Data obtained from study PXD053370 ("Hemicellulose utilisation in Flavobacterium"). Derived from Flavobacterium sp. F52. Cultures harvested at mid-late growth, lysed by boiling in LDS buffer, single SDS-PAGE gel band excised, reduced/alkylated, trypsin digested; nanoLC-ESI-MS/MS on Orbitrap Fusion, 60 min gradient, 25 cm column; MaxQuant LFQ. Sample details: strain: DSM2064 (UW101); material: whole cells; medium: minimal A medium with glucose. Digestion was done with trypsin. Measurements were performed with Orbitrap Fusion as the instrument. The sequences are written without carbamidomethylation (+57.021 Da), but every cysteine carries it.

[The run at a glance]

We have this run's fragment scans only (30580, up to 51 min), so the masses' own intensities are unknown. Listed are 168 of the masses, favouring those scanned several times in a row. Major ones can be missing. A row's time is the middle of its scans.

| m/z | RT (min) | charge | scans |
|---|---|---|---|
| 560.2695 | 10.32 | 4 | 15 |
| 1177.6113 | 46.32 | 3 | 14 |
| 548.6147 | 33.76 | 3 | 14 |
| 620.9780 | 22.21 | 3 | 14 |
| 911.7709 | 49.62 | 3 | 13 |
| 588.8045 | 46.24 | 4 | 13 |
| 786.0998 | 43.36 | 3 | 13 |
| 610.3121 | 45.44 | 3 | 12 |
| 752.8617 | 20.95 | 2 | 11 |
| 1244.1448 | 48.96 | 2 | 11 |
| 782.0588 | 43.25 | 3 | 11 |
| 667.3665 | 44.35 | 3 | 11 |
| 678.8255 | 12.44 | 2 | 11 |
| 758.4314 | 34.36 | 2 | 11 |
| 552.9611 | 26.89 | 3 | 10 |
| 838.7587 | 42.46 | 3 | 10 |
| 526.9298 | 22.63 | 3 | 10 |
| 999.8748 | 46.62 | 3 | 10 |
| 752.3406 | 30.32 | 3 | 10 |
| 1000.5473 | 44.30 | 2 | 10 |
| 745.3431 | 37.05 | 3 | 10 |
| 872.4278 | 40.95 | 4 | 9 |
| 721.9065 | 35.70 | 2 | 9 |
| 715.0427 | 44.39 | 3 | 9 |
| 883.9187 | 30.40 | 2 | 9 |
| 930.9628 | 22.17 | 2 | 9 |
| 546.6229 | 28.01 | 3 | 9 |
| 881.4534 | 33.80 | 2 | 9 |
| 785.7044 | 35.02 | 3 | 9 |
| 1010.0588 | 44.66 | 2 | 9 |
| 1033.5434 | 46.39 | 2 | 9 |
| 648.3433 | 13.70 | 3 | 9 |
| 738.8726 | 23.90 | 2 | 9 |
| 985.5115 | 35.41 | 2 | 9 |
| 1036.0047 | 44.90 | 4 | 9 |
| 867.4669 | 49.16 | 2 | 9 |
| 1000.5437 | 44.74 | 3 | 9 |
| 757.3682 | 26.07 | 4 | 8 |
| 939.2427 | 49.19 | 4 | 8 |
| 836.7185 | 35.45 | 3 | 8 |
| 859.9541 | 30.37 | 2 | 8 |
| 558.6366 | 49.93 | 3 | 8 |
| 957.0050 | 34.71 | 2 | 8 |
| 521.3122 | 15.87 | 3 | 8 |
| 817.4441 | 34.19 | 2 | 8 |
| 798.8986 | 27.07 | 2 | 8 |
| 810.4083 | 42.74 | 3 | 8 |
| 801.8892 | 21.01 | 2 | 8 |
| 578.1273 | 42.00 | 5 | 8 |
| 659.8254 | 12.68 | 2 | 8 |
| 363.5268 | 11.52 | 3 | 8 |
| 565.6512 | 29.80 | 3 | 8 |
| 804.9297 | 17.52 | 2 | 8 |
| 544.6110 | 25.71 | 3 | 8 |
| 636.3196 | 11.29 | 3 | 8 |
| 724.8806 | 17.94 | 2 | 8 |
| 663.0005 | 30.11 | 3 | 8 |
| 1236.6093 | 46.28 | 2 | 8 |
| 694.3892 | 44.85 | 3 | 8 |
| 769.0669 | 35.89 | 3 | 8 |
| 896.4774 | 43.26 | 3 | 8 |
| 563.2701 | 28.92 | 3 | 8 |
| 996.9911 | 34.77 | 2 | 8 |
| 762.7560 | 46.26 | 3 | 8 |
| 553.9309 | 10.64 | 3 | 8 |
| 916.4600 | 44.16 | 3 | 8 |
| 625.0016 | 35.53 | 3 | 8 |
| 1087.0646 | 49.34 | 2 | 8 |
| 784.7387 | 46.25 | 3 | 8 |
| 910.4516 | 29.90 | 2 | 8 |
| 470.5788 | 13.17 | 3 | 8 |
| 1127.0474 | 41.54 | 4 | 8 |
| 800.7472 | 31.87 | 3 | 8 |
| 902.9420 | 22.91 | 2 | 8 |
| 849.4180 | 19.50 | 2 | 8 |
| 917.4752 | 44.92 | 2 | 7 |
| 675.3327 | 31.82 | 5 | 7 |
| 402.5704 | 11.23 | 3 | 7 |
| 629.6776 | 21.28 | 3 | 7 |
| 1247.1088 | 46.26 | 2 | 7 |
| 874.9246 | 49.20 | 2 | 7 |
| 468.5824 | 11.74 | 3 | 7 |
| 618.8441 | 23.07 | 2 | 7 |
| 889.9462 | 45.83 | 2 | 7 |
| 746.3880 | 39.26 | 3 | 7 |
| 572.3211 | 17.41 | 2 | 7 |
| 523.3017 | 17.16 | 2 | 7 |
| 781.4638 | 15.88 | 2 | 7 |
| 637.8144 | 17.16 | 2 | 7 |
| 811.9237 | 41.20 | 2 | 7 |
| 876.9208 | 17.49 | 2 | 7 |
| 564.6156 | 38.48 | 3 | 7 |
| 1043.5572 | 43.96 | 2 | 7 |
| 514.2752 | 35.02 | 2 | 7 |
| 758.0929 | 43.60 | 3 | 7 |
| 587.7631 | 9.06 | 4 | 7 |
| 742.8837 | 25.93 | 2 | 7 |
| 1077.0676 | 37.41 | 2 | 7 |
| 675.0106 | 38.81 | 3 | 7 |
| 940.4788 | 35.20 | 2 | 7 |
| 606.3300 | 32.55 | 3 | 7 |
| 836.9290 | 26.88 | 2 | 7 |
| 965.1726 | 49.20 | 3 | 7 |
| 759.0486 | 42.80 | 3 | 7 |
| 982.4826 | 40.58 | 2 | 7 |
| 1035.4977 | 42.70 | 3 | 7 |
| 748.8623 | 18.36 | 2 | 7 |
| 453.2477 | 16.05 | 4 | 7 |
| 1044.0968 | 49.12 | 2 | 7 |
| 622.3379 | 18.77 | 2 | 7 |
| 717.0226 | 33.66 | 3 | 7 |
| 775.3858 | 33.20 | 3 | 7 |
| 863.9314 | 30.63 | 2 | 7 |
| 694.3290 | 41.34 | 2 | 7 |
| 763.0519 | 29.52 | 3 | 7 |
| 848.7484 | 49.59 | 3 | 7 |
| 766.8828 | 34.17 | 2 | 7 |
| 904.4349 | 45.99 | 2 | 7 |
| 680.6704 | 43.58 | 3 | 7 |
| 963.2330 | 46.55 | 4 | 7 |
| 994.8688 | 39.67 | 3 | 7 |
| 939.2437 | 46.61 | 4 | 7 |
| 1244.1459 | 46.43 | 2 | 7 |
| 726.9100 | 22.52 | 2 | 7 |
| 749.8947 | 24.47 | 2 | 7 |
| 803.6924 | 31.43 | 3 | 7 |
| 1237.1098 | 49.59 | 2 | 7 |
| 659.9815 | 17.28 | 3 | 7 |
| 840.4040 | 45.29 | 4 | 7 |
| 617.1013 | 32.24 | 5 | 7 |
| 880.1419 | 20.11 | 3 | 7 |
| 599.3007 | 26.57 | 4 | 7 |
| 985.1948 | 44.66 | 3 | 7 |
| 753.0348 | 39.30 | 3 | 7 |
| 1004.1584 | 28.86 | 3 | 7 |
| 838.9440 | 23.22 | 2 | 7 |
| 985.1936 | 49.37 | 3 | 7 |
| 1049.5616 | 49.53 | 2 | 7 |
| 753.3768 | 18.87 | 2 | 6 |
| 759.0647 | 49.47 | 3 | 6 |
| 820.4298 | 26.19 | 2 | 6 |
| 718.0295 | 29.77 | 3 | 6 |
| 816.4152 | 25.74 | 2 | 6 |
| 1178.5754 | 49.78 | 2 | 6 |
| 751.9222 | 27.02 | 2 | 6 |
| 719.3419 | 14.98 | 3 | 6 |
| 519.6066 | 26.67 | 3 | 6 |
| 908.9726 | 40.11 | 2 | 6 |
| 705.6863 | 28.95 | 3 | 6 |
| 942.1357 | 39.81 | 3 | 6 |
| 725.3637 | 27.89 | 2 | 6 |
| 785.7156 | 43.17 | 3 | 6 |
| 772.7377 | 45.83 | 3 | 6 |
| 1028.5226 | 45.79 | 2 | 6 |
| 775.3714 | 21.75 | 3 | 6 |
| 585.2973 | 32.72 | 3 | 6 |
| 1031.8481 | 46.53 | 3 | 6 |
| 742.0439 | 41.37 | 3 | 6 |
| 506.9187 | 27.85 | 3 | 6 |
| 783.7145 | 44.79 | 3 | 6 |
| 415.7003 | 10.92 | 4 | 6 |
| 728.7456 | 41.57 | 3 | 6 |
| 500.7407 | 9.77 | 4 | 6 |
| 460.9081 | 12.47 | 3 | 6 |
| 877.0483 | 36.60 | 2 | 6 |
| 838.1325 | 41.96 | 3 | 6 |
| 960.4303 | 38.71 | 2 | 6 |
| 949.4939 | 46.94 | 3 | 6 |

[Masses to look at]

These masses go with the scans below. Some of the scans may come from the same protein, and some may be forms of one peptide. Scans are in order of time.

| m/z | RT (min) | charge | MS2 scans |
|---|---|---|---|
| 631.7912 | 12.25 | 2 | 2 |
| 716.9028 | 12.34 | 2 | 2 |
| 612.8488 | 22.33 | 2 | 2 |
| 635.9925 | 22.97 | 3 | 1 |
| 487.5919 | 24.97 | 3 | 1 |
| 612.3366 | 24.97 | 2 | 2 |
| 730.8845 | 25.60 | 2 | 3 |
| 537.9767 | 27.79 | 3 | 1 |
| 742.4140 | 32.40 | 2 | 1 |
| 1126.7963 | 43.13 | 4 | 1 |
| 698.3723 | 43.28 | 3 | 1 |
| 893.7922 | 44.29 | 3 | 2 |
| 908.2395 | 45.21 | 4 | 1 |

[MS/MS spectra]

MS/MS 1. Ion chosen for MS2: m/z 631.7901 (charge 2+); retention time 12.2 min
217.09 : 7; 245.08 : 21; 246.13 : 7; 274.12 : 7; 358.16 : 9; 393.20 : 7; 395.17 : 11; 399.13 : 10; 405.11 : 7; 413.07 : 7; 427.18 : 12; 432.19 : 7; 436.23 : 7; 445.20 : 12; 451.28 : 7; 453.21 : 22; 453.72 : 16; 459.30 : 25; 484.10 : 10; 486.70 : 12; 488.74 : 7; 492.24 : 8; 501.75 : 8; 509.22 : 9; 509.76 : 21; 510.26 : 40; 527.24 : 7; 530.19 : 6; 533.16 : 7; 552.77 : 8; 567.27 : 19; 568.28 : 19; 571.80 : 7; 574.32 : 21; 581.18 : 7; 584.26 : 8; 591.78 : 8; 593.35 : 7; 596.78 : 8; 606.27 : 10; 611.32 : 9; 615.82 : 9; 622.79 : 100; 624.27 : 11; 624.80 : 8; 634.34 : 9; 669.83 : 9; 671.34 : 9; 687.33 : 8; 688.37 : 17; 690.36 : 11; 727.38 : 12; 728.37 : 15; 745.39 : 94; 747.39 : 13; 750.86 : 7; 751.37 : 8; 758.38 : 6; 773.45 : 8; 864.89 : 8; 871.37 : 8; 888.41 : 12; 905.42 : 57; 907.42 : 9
Marked peaks:
b2	245.08
internal LC-CO	246.13
internal LC	274.12
b3	358.16
y8++	453.21
y4	459.30
y9++	509.76
y10++	567.27
y5	574.32
parent-H2O++	622.79
y6-NH3	671.34
y6	688.37
y7-H2O	727.38
y7-NH3	728.37
y7	745.39
y8-NH3	888.41
y8	905.42
Possible identities: {"EDLCGNDVGRK": "very high, 99%"}

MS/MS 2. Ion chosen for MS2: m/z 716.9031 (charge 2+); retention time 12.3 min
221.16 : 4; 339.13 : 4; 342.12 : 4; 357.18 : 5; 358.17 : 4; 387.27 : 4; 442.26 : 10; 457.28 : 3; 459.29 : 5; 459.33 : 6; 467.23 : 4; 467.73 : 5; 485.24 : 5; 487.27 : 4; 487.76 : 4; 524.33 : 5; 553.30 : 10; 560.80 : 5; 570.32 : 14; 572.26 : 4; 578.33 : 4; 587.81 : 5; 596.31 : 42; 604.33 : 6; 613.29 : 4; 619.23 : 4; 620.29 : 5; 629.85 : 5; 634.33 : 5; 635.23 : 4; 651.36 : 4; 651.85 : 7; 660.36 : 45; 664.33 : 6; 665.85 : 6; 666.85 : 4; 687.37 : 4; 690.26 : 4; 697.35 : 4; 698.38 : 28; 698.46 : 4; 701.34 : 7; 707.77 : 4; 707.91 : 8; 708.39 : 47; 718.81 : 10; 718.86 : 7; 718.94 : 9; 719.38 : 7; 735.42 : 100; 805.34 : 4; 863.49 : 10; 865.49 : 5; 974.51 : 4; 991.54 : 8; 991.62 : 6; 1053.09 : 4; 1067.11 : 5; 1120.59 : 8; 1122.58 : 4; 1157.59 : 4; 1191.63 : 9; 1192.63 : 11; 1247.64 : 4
Marked peaks:
y3	387.27
b4	442.26
y8-NH3++	487.76
y4	524.33
b5-NH3	553.30
y9++	560.80
b5	570.32
y10-NH3++	587.81
y10++	596.31
b11++	629.85
y11-H2O++	651.36
y11-NH3++	651.85
y11++	660.36
b6	698.38
parent-H2O++	707.91
parent-NH3++	708.39
y6	735.42
y7	863.49
y8-NH3	974.51
y8	991.54
y9	1120.59
y10	1191.63
y10 isotope	1192.63
Possible identities: {"IKAEQQPNHVLR": "very high, 99%"}

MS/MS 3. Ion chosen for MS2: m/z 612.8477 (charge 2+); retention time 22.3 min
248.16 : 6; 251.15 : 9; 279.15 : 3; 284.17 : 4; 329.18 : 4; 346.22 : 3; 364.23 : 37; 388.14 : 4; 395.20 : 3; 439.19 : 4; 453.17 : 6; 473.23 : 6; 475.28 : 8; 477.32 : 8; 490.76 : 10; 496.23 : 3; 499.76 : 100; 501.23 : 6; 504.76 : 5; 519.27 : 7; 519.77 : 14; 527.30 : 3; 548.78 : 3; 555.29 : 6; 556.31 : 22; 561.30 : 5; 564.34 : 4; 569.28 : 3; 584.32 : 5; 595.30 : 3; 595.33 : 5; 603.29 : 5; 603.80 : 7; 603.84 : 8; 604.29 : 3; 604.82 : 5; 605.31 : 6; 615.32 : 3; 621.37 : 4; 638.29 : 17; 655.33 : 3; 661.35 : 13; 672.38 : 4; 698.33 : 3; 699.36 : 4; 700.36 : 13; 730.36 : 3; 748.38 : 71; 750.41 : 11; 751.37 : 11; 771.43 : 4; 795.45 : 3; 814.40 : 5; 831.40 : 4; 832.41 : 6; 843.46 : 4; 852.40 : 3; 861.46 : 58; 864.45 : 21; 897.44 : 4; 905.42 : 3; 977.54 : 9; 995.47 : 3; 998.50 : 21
Marked peaks:
y2	248.16
internal LH	251.15
internal NIT	329.18
b3-H2O	346.22
b3	364.23
internal SGEN	388.14
internal HLSG	395.20
y4	475.28
b4	477.32
y9-H2O++	490.76
y9++	499.76
y10++	556.31
b5	564.34
parent-H2O++	603.84
b6	621.37
y6	661.35
y7-H2O	730.36
y7	748.38
b7	750.41
y8-H2O	843.46
y8	861.46
b8	864.45
b9	977.54
Possible identities: {"LLHLSGENITK": "very high, 99%"}

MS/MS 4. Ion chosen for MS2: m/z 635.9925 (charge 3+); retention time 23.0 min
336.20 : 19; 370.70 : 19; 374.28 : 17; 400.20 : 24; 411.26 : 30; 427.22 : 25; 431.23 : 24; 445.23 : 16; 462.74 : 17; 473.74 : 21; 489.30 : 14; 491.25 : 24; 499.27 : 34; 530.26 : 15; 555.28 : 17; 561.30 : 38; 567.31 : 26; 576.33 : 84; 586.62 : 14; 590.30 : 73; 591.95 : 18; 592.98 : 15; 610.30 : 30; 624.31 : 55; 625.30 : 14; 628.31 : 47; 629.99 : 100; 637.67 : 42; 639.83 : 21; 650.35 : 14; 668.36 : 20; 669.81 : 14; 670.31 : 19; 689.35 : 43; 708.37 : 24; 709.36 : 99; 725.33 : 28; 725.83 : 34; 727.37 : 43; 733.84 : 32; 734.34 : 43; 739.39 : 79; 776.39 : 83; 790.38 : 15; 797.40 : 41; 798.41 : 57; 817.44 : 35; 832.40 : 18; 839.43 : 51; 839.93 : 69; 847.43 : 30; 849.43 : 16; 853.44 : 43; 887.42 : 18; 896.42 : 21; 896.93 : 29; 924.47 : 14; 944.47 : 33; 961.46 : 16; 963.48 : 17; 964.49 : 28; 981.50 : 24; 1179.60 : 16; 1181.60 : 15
Marked peaks:
internal VHV	336.20
y3	374.28
internal YVH	400.20
y7++	427.22
y8++	462.74
y4	489.30
b4	491.25
internal VYVH	499.27
y5	576.33
y11++	590.30
y16+++	592.98
b5-H2O	610.30
b5	628.31
parent-H2O+++	629.99
y12++	639.83
y13++	708.37
b6-H2O	709.36
b6	727.37
y6	739.39
y15++	839.43
y15++ isotope	839.93
y7	853.44
y8	924.47
y9-H2O	963.48
b9-H2O	964.49
y9	981.50
y11	1179.60
Possible identities: {"EVYVHVPTGANYSDVKK": "very high, 99%"}

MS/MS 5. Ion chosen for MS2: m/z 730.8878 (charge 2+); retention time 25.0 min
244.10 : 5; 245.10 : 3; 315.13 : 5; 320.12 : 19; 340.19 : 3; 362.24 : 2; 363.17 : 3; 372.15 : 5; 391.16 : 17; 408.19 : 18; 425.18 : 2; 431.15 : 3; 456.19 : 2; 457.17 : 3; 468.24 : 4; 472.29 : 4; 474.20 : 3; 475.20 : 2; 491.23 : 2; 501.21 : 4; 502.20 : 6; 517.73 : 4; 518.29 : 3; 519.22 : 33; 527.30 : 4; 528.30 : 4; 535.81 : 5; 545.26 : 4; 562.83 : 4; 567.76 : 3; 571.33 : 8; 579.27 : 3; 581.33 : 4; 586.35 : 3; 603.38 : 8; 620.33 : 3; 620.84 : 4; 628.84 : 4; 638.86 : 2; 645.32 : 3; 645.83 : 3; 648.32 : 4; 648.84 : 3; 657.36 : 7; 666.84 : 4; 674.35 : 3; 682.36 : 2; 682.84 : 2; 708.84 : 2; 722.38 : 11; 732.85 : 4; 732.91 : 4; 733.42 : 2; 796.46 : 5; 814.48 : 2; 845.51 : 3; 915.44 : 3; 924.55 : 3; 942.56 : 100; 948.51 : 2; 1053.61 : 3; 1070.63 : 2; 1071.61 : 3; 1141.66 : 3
Marked peaks:
b3	320.12
internal PLE	340.19
y3	362.24
internal GDAQ	372.15
b4	391.16
internal QPLE	468.24
b5-H2O	501.21
b5-NH3	502.20
b5	519.22
y9-NH3++	527.30
y9++	535.81
y10-NH3++	562.83
y10++	571.33
internal PLEQL	581.33
y5-NH3	586.35
y5	603.38
y11-NH3++	620.33
y11++	628.84
b12-H2O++	648.84
y12++	657.36
parent-NH3++	722.38
y7	845.51
y8-H2O	924.55
y8	942.56
y9-NH3	1053.61
y9	1070.63
y10	1141.66
Possible identities: {"FGDAQPLEQLSKK": "very high, 99%"}

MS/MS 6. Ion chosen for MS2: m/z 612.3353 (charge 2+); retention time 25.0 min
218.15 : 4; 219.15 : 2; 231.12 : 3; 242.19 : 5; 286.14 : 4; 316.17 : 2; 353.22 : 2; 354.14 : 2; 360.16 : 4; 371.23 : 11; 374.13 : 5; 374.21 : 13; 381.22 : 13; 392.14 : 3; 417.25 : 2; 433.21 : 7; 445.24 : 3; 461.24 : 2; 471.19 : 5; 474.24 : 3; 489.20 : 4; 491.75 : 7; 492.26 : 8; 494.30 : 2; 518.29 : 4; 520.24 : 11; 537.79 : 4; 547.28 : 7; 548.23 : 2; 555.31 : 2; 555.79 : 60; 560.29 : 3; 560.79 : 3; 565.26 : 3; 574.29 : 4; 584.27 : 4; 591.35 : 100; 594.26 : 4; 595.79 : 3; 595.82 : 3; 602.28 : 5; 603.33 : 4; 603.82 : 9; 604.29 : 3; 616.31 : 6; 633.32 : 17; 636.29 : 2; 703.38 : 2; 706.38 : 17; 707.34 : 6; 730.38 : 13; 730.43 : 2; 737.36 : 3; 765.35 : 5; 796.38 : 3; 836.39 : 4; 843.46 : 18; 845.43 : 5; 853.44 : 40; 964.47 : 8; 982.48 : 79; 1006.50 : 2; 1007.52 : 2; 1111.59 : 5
Marked peaks:
b2	242.19
b3-H2O	353.22
internal FDP	360.16
b3	371.23
internal EFD-H2O	374.13
internal PIY	374.21
y3	381.22
internal EFD	392.14
internal PIYA	445.24
internal EFDP	489.20
y8++	491.75
y4	494.30
b4	518.29
internal KEFD	520.24
y9-NH3++	547.28
y9++	555.79
y5	591.35
parent-H2O++	603.33
parent-NH3++	603.82
b5	633.32
y6	706.38
b6	730.38
b7	843.46
y7	853.44
y8-H2O	964.47
y8	982.48
Possible identities: {"LKEFDPIYAK": "very high, 99%"}

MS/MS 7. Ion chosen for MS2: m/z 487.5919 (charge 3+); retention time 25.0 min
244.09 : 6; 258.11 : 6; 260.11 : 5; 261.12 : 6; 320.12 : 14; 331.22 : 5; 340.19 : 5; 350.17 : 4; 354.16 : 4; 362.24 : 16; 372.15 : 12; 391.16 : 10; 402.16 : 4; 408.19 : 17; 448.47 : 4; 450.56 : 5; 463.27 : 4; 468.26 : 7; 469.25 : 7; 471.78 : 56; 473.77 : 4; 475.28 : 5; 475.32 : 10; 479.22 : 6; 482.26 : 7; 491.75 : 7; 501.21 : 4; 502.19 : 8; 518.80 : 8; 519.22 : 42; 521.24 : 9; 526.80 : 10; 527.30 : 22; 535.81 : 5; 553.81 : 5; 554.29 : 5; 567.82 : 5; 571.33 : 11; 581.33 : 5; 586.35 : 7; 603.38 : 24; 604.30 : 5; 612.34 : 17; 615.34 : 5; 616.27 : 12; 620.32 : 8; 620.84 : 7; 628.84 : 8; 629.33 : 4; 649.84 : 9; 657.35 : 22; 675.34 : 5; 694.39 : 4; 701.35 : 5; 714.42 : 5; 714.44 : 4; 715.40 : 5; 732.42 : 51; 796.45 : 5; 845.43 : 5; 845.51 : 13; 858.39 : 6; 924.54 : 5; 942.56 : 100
The same neutral mass as scan 5, at another charge and at about the same time. Shared peaks include that scan's y3, y5, y7, y8, y9++, y10++, y11++ and y12++.
Marked peaks:
internal GDA	244.09
b3	320.12
y3	362.24
internal GDAQ	372.15
b4	391.16
y8-NH3++	463.27
y8++	471.78
y4	475.32
b5-H2O	501.21
b5-NH3	502.19
b5	519.22
y9-H2O++	526.80
y9-NH3++	527.30
y9++	535.81
y10++	571.33
internal PLEQL	581.33
y5-NH3	586.35
y5	603.38
b6	616.27
y11-NH3++	620.32
y11++	628.84
y12++	657.35
y6-H2O	714.42
y6-NH3	715.40
y6	732.42
y7	845.51
b8	858.39
y8-H2O	924.54
y8	942.56
Possible identities: {"FGDAQPLEQLSKK": "high, 90%"}

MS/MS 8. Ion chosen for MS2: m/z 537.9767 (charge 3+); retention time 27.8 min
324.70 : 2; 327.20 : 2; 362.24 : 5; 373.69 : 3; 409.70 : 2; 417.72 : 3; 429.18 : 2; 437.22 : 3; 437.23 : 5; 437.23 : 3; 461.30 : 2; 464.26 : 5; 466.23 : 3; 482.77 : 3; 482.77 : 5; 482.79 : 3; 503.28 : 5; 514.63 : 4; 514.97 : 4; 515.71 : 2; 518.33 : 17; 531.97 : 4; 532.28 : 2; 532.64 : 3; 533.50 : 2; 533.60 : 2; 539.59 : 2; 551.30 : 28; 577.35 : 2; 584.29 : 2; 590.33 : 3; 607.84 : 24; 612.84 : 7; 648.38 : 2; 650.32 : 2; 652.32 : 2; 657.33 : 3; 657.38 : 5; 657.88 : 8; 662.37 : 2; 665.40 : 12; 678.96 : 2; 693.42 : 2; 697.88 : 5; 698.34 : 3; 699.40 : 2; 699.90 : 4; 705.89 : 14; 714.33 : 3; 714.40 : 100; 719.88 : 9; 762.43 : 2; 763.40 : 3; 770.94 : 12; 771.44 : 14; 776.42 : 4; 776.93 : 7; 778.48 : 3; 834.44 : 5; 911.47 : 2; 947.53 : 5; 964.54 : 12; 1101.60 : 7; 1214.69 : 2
Marked peaks:
b6++	324.70
internal LNV	327.20
y3	362.24
b8++	417.72
internal IHGE	437.22
y4	461.30
internal NVIH	464.26
y9++	482.77
y5	518.33
parent-H2O+++	531.97
y10++	551.30
y11++	607.84
b6	648.38
y12++	657.38
y6	665.40
y13-NH3++	705.89
y13++	714.40
y14-NH3++	762.43
y14++	770.94
y14++ isotope	771.44
y7	778.48
b8	834.44
b9	947.53
y9	964.54
y10	1101.60
y11	1214.69
Possible identities: {"ALNVIHGEIFGVSKK": "very high, 99%"}

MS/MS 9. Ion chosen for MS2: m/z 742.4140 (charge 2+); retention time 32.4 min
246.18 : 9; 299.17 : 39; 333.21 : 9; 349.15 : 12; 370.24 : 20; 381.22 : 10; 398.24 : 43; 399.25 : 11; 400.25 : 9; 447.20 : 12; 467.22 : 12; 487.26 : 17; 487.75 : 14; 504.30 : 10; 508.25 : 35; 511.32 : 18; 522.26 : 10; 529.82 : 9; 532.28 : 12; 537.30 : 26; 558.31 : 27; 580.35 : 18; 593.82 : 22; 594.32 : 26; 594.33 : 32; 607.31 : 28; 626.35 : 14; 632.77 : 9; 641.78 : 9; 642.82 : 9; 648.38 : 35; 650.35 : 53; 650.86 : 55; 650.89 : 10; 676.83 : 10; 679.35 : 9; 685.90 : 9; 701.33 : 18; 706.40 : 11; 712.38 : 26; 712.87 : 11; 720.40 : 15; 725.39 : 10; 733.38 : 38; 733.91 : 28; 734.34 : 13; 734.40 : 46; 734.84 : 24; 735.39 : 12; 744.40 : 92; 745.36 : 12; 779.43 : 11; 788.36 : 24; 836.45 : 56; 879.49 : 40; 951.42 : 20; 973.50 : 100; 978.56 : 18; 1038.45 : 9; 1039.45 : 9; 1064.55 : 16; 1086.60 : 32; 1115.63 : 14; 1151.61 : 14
Against scan 8, this peptide measures about 128.09 Da lighter. Recurring here: scan 8's b6. Moved by the same mass, divided by the ion's charge: that scan's y4 to 333.21 (y3 here), y6 to 537.30 (y5 here), y9 to 836.45 (y8 here), y10 to 973.50 (y9 here), y10++ to 487.26 (y9++ here).
Marked peaks:
b3	299.17
y3	333.21
a4	370.24
b4-NH3	381.22
b4	398.24
y9++	487.26
b5	511.32
y5	537.30
b6	648.38
y12++	650.35
y12++ isotope	650.86
parent-NH3++	733.91
y7	779.43
y8	836.45
y9	973.50
y10	1086.60
b11	1151.61
Possible identities: {"ALNVIHGEIFGVSK": "very high, 99%"}
Further peaks fit a co-eluting peptide: DALAHVITAGNLYK (2+), giving b5 508.25, y5 594.32, b6 607.31, b7 720.40, y8 879.49, y9 978.56

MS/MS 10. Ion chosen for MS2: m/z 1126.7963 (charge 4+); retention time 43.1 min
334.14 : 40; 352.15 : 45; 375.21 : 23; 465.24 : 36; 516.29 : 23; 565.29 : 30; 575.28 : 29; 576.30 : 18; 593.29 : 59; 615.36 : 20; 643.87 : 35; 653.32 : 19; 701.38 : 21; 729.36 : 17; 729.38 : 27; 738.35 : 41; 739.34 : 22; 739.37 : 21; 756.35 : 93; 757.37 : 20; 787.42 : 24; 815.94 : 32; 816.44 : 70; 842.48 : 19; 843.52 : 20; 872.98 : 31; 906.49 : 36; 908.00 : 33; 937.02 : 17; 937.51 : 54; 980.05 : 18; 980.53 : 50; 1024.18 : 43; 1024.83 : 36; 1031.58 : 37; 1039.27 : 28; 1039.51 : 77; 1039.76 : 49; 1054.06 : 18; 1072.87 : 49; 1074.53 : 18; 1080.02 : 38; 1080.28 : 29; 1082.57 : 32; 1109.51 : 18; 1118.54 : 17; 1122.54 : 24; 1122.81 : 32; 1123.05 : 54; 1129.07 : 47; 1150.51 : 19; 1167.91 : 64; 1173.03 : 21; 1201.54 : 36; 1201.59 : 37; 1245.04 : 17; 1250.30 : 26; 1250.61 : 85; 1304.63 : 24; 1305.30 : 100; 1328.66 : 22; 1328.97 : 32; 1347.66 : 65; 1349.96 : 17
Marked peaks: no assignments
Possible identities: not identified

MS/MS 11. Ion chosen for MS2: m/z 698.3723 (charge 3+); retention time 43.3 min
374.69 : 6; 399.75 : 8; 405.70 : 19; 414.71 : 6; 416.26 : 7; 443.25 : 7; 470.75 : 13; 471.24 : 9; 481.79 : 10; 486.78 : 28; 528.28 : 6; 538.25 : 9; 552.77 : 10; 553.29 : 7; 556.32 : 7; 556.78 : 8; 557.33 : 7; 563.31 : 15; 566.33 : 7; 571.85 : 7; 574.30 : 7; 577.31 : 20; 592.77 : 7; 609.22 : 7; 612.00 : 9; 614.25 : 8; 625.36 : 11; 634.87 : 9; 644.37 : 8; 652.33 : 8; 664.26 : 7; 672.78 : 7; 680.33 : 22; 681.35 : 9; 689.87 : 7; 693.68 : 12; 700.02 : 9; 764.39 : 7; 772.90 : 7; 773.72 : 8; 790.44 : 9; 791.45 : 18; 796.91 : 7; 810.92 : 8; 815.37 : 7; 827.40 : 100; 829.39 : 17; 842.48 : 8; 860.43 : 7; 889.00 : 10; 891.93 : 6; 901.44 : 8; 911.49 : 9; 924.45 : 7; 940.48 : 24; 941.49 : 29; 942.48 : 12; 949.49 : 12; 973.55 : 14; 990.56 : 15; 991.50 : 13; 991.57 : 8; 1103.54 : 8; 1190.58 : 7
Marked peaks:
y7-NH3++	405.70
b9-H2O++	443.25
y8++	470.75
b10-H2O++	486.78
b11++	577.31
y11++	652.33
y6	680.33
b8	790.44
y7	827.40
y8	940.48
b10-NH3	973.55
b10	990.56
y9	1103.54
y10	1190.58
Possible identities: {"IKGVFSGTLSYLFNNFSAK": "high, 90%"}

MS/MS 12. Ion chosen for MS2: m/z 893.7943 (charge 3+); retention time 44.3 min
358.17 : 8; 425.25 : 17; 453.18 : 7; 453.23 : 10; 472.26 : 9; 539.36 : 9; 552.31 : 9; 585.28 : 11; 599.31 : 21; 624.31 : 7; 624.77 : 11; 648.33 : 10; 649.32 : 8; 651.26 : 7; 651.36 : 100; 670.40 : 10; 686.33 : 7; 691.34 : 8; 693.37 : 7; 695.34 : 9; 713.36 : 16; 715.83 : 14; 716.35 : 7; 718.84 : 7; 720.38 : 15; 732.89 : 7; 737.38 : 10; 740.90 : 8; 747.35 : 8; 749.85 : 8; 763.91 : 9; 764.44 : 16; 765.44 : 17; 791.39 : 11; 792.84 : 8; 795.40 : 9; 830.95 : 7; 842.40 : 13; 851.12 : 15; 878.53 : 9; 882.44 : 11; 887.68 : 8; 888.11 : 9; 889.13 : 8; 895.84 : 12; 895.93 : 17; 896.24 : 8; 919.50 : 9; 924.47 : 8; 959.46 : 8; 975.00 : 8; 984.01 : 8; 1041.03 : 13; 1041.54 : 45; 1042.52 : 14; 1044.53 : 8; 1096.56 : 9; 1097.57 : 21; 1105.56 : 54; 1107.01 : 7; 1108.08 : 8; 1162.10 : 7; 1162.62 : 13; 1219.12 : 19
Marked peaks:
b4-H2O	453.23
b5	599.31
y5	651.36
b6-H2O	695.34
b6	713.36
y6	764.44
b7	842.40
parent-NH3+++	888.11
y15++	919.50
y16-H2O++	975.00
y16++	984.01
y17++	1041.03
y18-NH3++	1096.56
y20++	1219.12
Possible identities: {"ELDLQNEFEEISIQNLIPEHLR": "high, 90%"}

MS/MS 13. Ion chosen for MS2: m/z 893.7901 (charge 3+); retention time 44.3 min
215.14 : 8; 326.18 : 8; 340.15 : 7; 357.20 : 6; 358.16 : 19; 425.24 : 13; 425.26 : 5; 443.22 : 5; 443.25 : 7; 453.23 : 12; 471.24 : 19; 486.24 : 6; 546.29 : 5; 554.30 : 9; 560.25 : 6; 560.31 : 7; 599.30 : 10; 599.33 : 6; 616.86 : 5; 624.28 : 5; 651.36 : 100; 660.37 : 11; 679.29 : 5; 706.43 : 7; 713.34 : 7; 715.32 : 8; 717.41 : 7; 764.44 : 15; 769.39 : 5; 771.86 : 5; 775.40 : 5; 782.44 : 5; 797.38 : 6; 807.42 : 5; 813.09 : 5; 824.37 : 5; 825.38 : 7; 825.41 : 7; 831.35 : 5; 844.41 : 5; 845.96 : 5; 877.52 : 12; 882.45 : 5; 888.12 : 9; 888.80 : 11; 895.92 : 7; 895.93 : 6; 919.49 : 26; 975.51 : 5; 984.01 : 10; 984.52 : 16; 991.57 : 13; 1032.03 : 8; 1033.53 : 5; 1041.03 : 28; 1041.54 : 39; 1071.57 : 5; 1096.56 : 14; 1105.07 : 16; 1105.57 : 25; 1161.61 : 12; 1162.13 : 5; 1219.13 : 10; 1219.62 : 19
Same precursor as scan 12 and at about the same time. Shared peaks include scan 12's b5, b6, y5, y6, y15++, y16++, y17++ and y20++.
Marked peaks:
a2	215.14
y5++	326.18
b3-H2O	340.15
b3	358.16
y3	425.26
internal SIQN	443.22
a4	443.25
b4-H2O	453.23
b4	471.24
y4	554.30
y9++	560.31
b5	599.30
y10++	616.86
y5	651.36
y11++	660.37
b6	713.34
y6	764.44
b7-H2O	824.37
y14++	845.96
y7	877.52
parent-NH3+++	888.12
y15++	919.49
y16-NH3++	975.51
y16++	984.01
y16++ isotope	984.52
y8	991.57
y17-H2O++	1032.03
y17++	1041.03
y17++ isotope	1041.54
y18-NH3++	1096.56
y18++	1105.07
y18++ isotope	1105.57
y19++	1161.61
y20++	1219.13
y20++ isotope	1219.62
Possible identities: {"ELDLQNEFEEISIQNLIPEHLR": "very high, 99%"}

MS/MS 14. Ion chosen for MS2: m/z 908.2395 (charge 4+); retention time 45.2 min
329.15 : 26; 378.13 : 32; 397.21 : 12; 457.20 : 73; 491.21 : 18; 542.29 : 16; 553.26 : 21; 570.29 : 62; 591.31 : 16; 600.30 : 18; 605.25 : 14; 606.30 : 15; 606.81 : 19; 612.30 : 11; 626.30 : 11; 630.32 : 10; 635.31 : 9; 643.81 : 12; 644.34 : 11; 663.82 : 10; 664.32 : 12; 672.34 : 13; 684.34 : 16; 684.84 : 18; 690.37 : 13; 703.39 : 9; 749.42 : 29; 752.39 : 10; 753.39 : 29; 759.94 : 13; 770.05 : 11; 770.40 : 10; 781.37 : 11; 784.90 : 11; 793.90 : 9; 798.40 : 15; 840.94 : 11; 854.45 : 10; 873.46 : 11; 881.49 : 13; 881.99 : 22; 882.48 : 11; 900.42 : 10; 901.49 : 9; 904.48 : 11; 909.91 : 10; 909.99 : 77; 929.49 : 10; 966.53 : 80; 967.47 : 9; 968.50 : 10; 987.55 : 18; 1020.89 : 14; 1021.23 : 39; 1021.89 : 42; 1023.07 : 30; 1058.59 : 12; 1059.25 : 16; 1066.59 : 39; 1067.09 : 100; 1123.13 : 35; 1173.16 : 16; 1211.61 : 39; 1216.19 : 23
Marked peaks:
b3	329.15
b4	457.20
a5	542.29
b5-NH3	553.26
b5	570.29
y12++	703.39
b7-H2O	752.39
y13++	759.94
b7	770.40
y15++	881.49
y15++ isotope	881.99
y16-NH3++	901.49
y16++	909.99
y17++	966.53
y28+++	1020.89
y28+++ isotope	1021.23
y18++	1023.07
y29+++	1058.59
y19++	1066.59
y20++	1123.13
y22++	1216.19
Possible identities: {"DVNQITVTDNVSVISIIGQDLSTFHKPYTALIK": "high, 90%"}

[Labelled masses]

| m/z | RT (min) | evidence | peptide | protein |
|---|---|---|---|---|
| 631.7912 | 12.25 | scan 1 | EDLCGNDVGRK | Aspartate kinase (A0ABY0L842) |
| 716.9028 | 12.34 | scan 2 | IKAEQQPNHVLR | Aspartate kinase (A0ABY0L842) |
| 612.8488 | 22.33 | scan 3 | LLHLSGENITK | Aspartate kinase (A0ABY0L842) |
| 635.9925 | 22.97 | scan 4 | EVYVHVPTGANYSDVKK | - |
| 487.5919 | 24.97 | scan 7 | FGDAQPLEQLSKK | Aspartate kinase (A0ABY0L842) |
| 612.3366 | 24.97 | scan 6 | LKEFDPIYAK | a variant or close relative of Aspartate kinase (A0ABY0L842) |
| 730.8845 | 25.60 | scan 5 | FGDAQPLEQLSKK | Aspartate kinase (A0ABY0L842) |
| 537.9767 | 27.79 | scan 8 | ALNVIHGEIFGVSKK | Aspartate kinase (A0ABY0L842) |
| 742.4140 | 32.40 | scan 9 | ALNVIHGEIFGVSK | Aspartate kinase (A0ABY0L842) |
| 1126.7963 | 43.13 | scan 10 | unlabelled | - |
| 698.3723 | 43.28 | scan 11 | IKGVFSGTLSYLFNNFSAK | Aspartate kinase (A0ABY0L842) |
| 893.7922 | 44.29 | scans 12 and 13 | ELDLQNEFEEISIQNLIPEHLR | Aspartate kinase (A0ABY0L842) |
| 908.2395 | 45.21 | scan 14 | DVNQITVTDNVSVISIIGQDLSTFHKPYTALIK | Aspartate kinase (A0ABY0L842) |

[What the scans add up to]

- Scans 1, 2, 3, 5, 6, 7, 8, 9, 11, 12, 13 and 14: 10 peptides of Aspartate kinase (SAMN02927916_0438, A0ABY0L842, Flavobacterium anhuiense) or of its close relatives.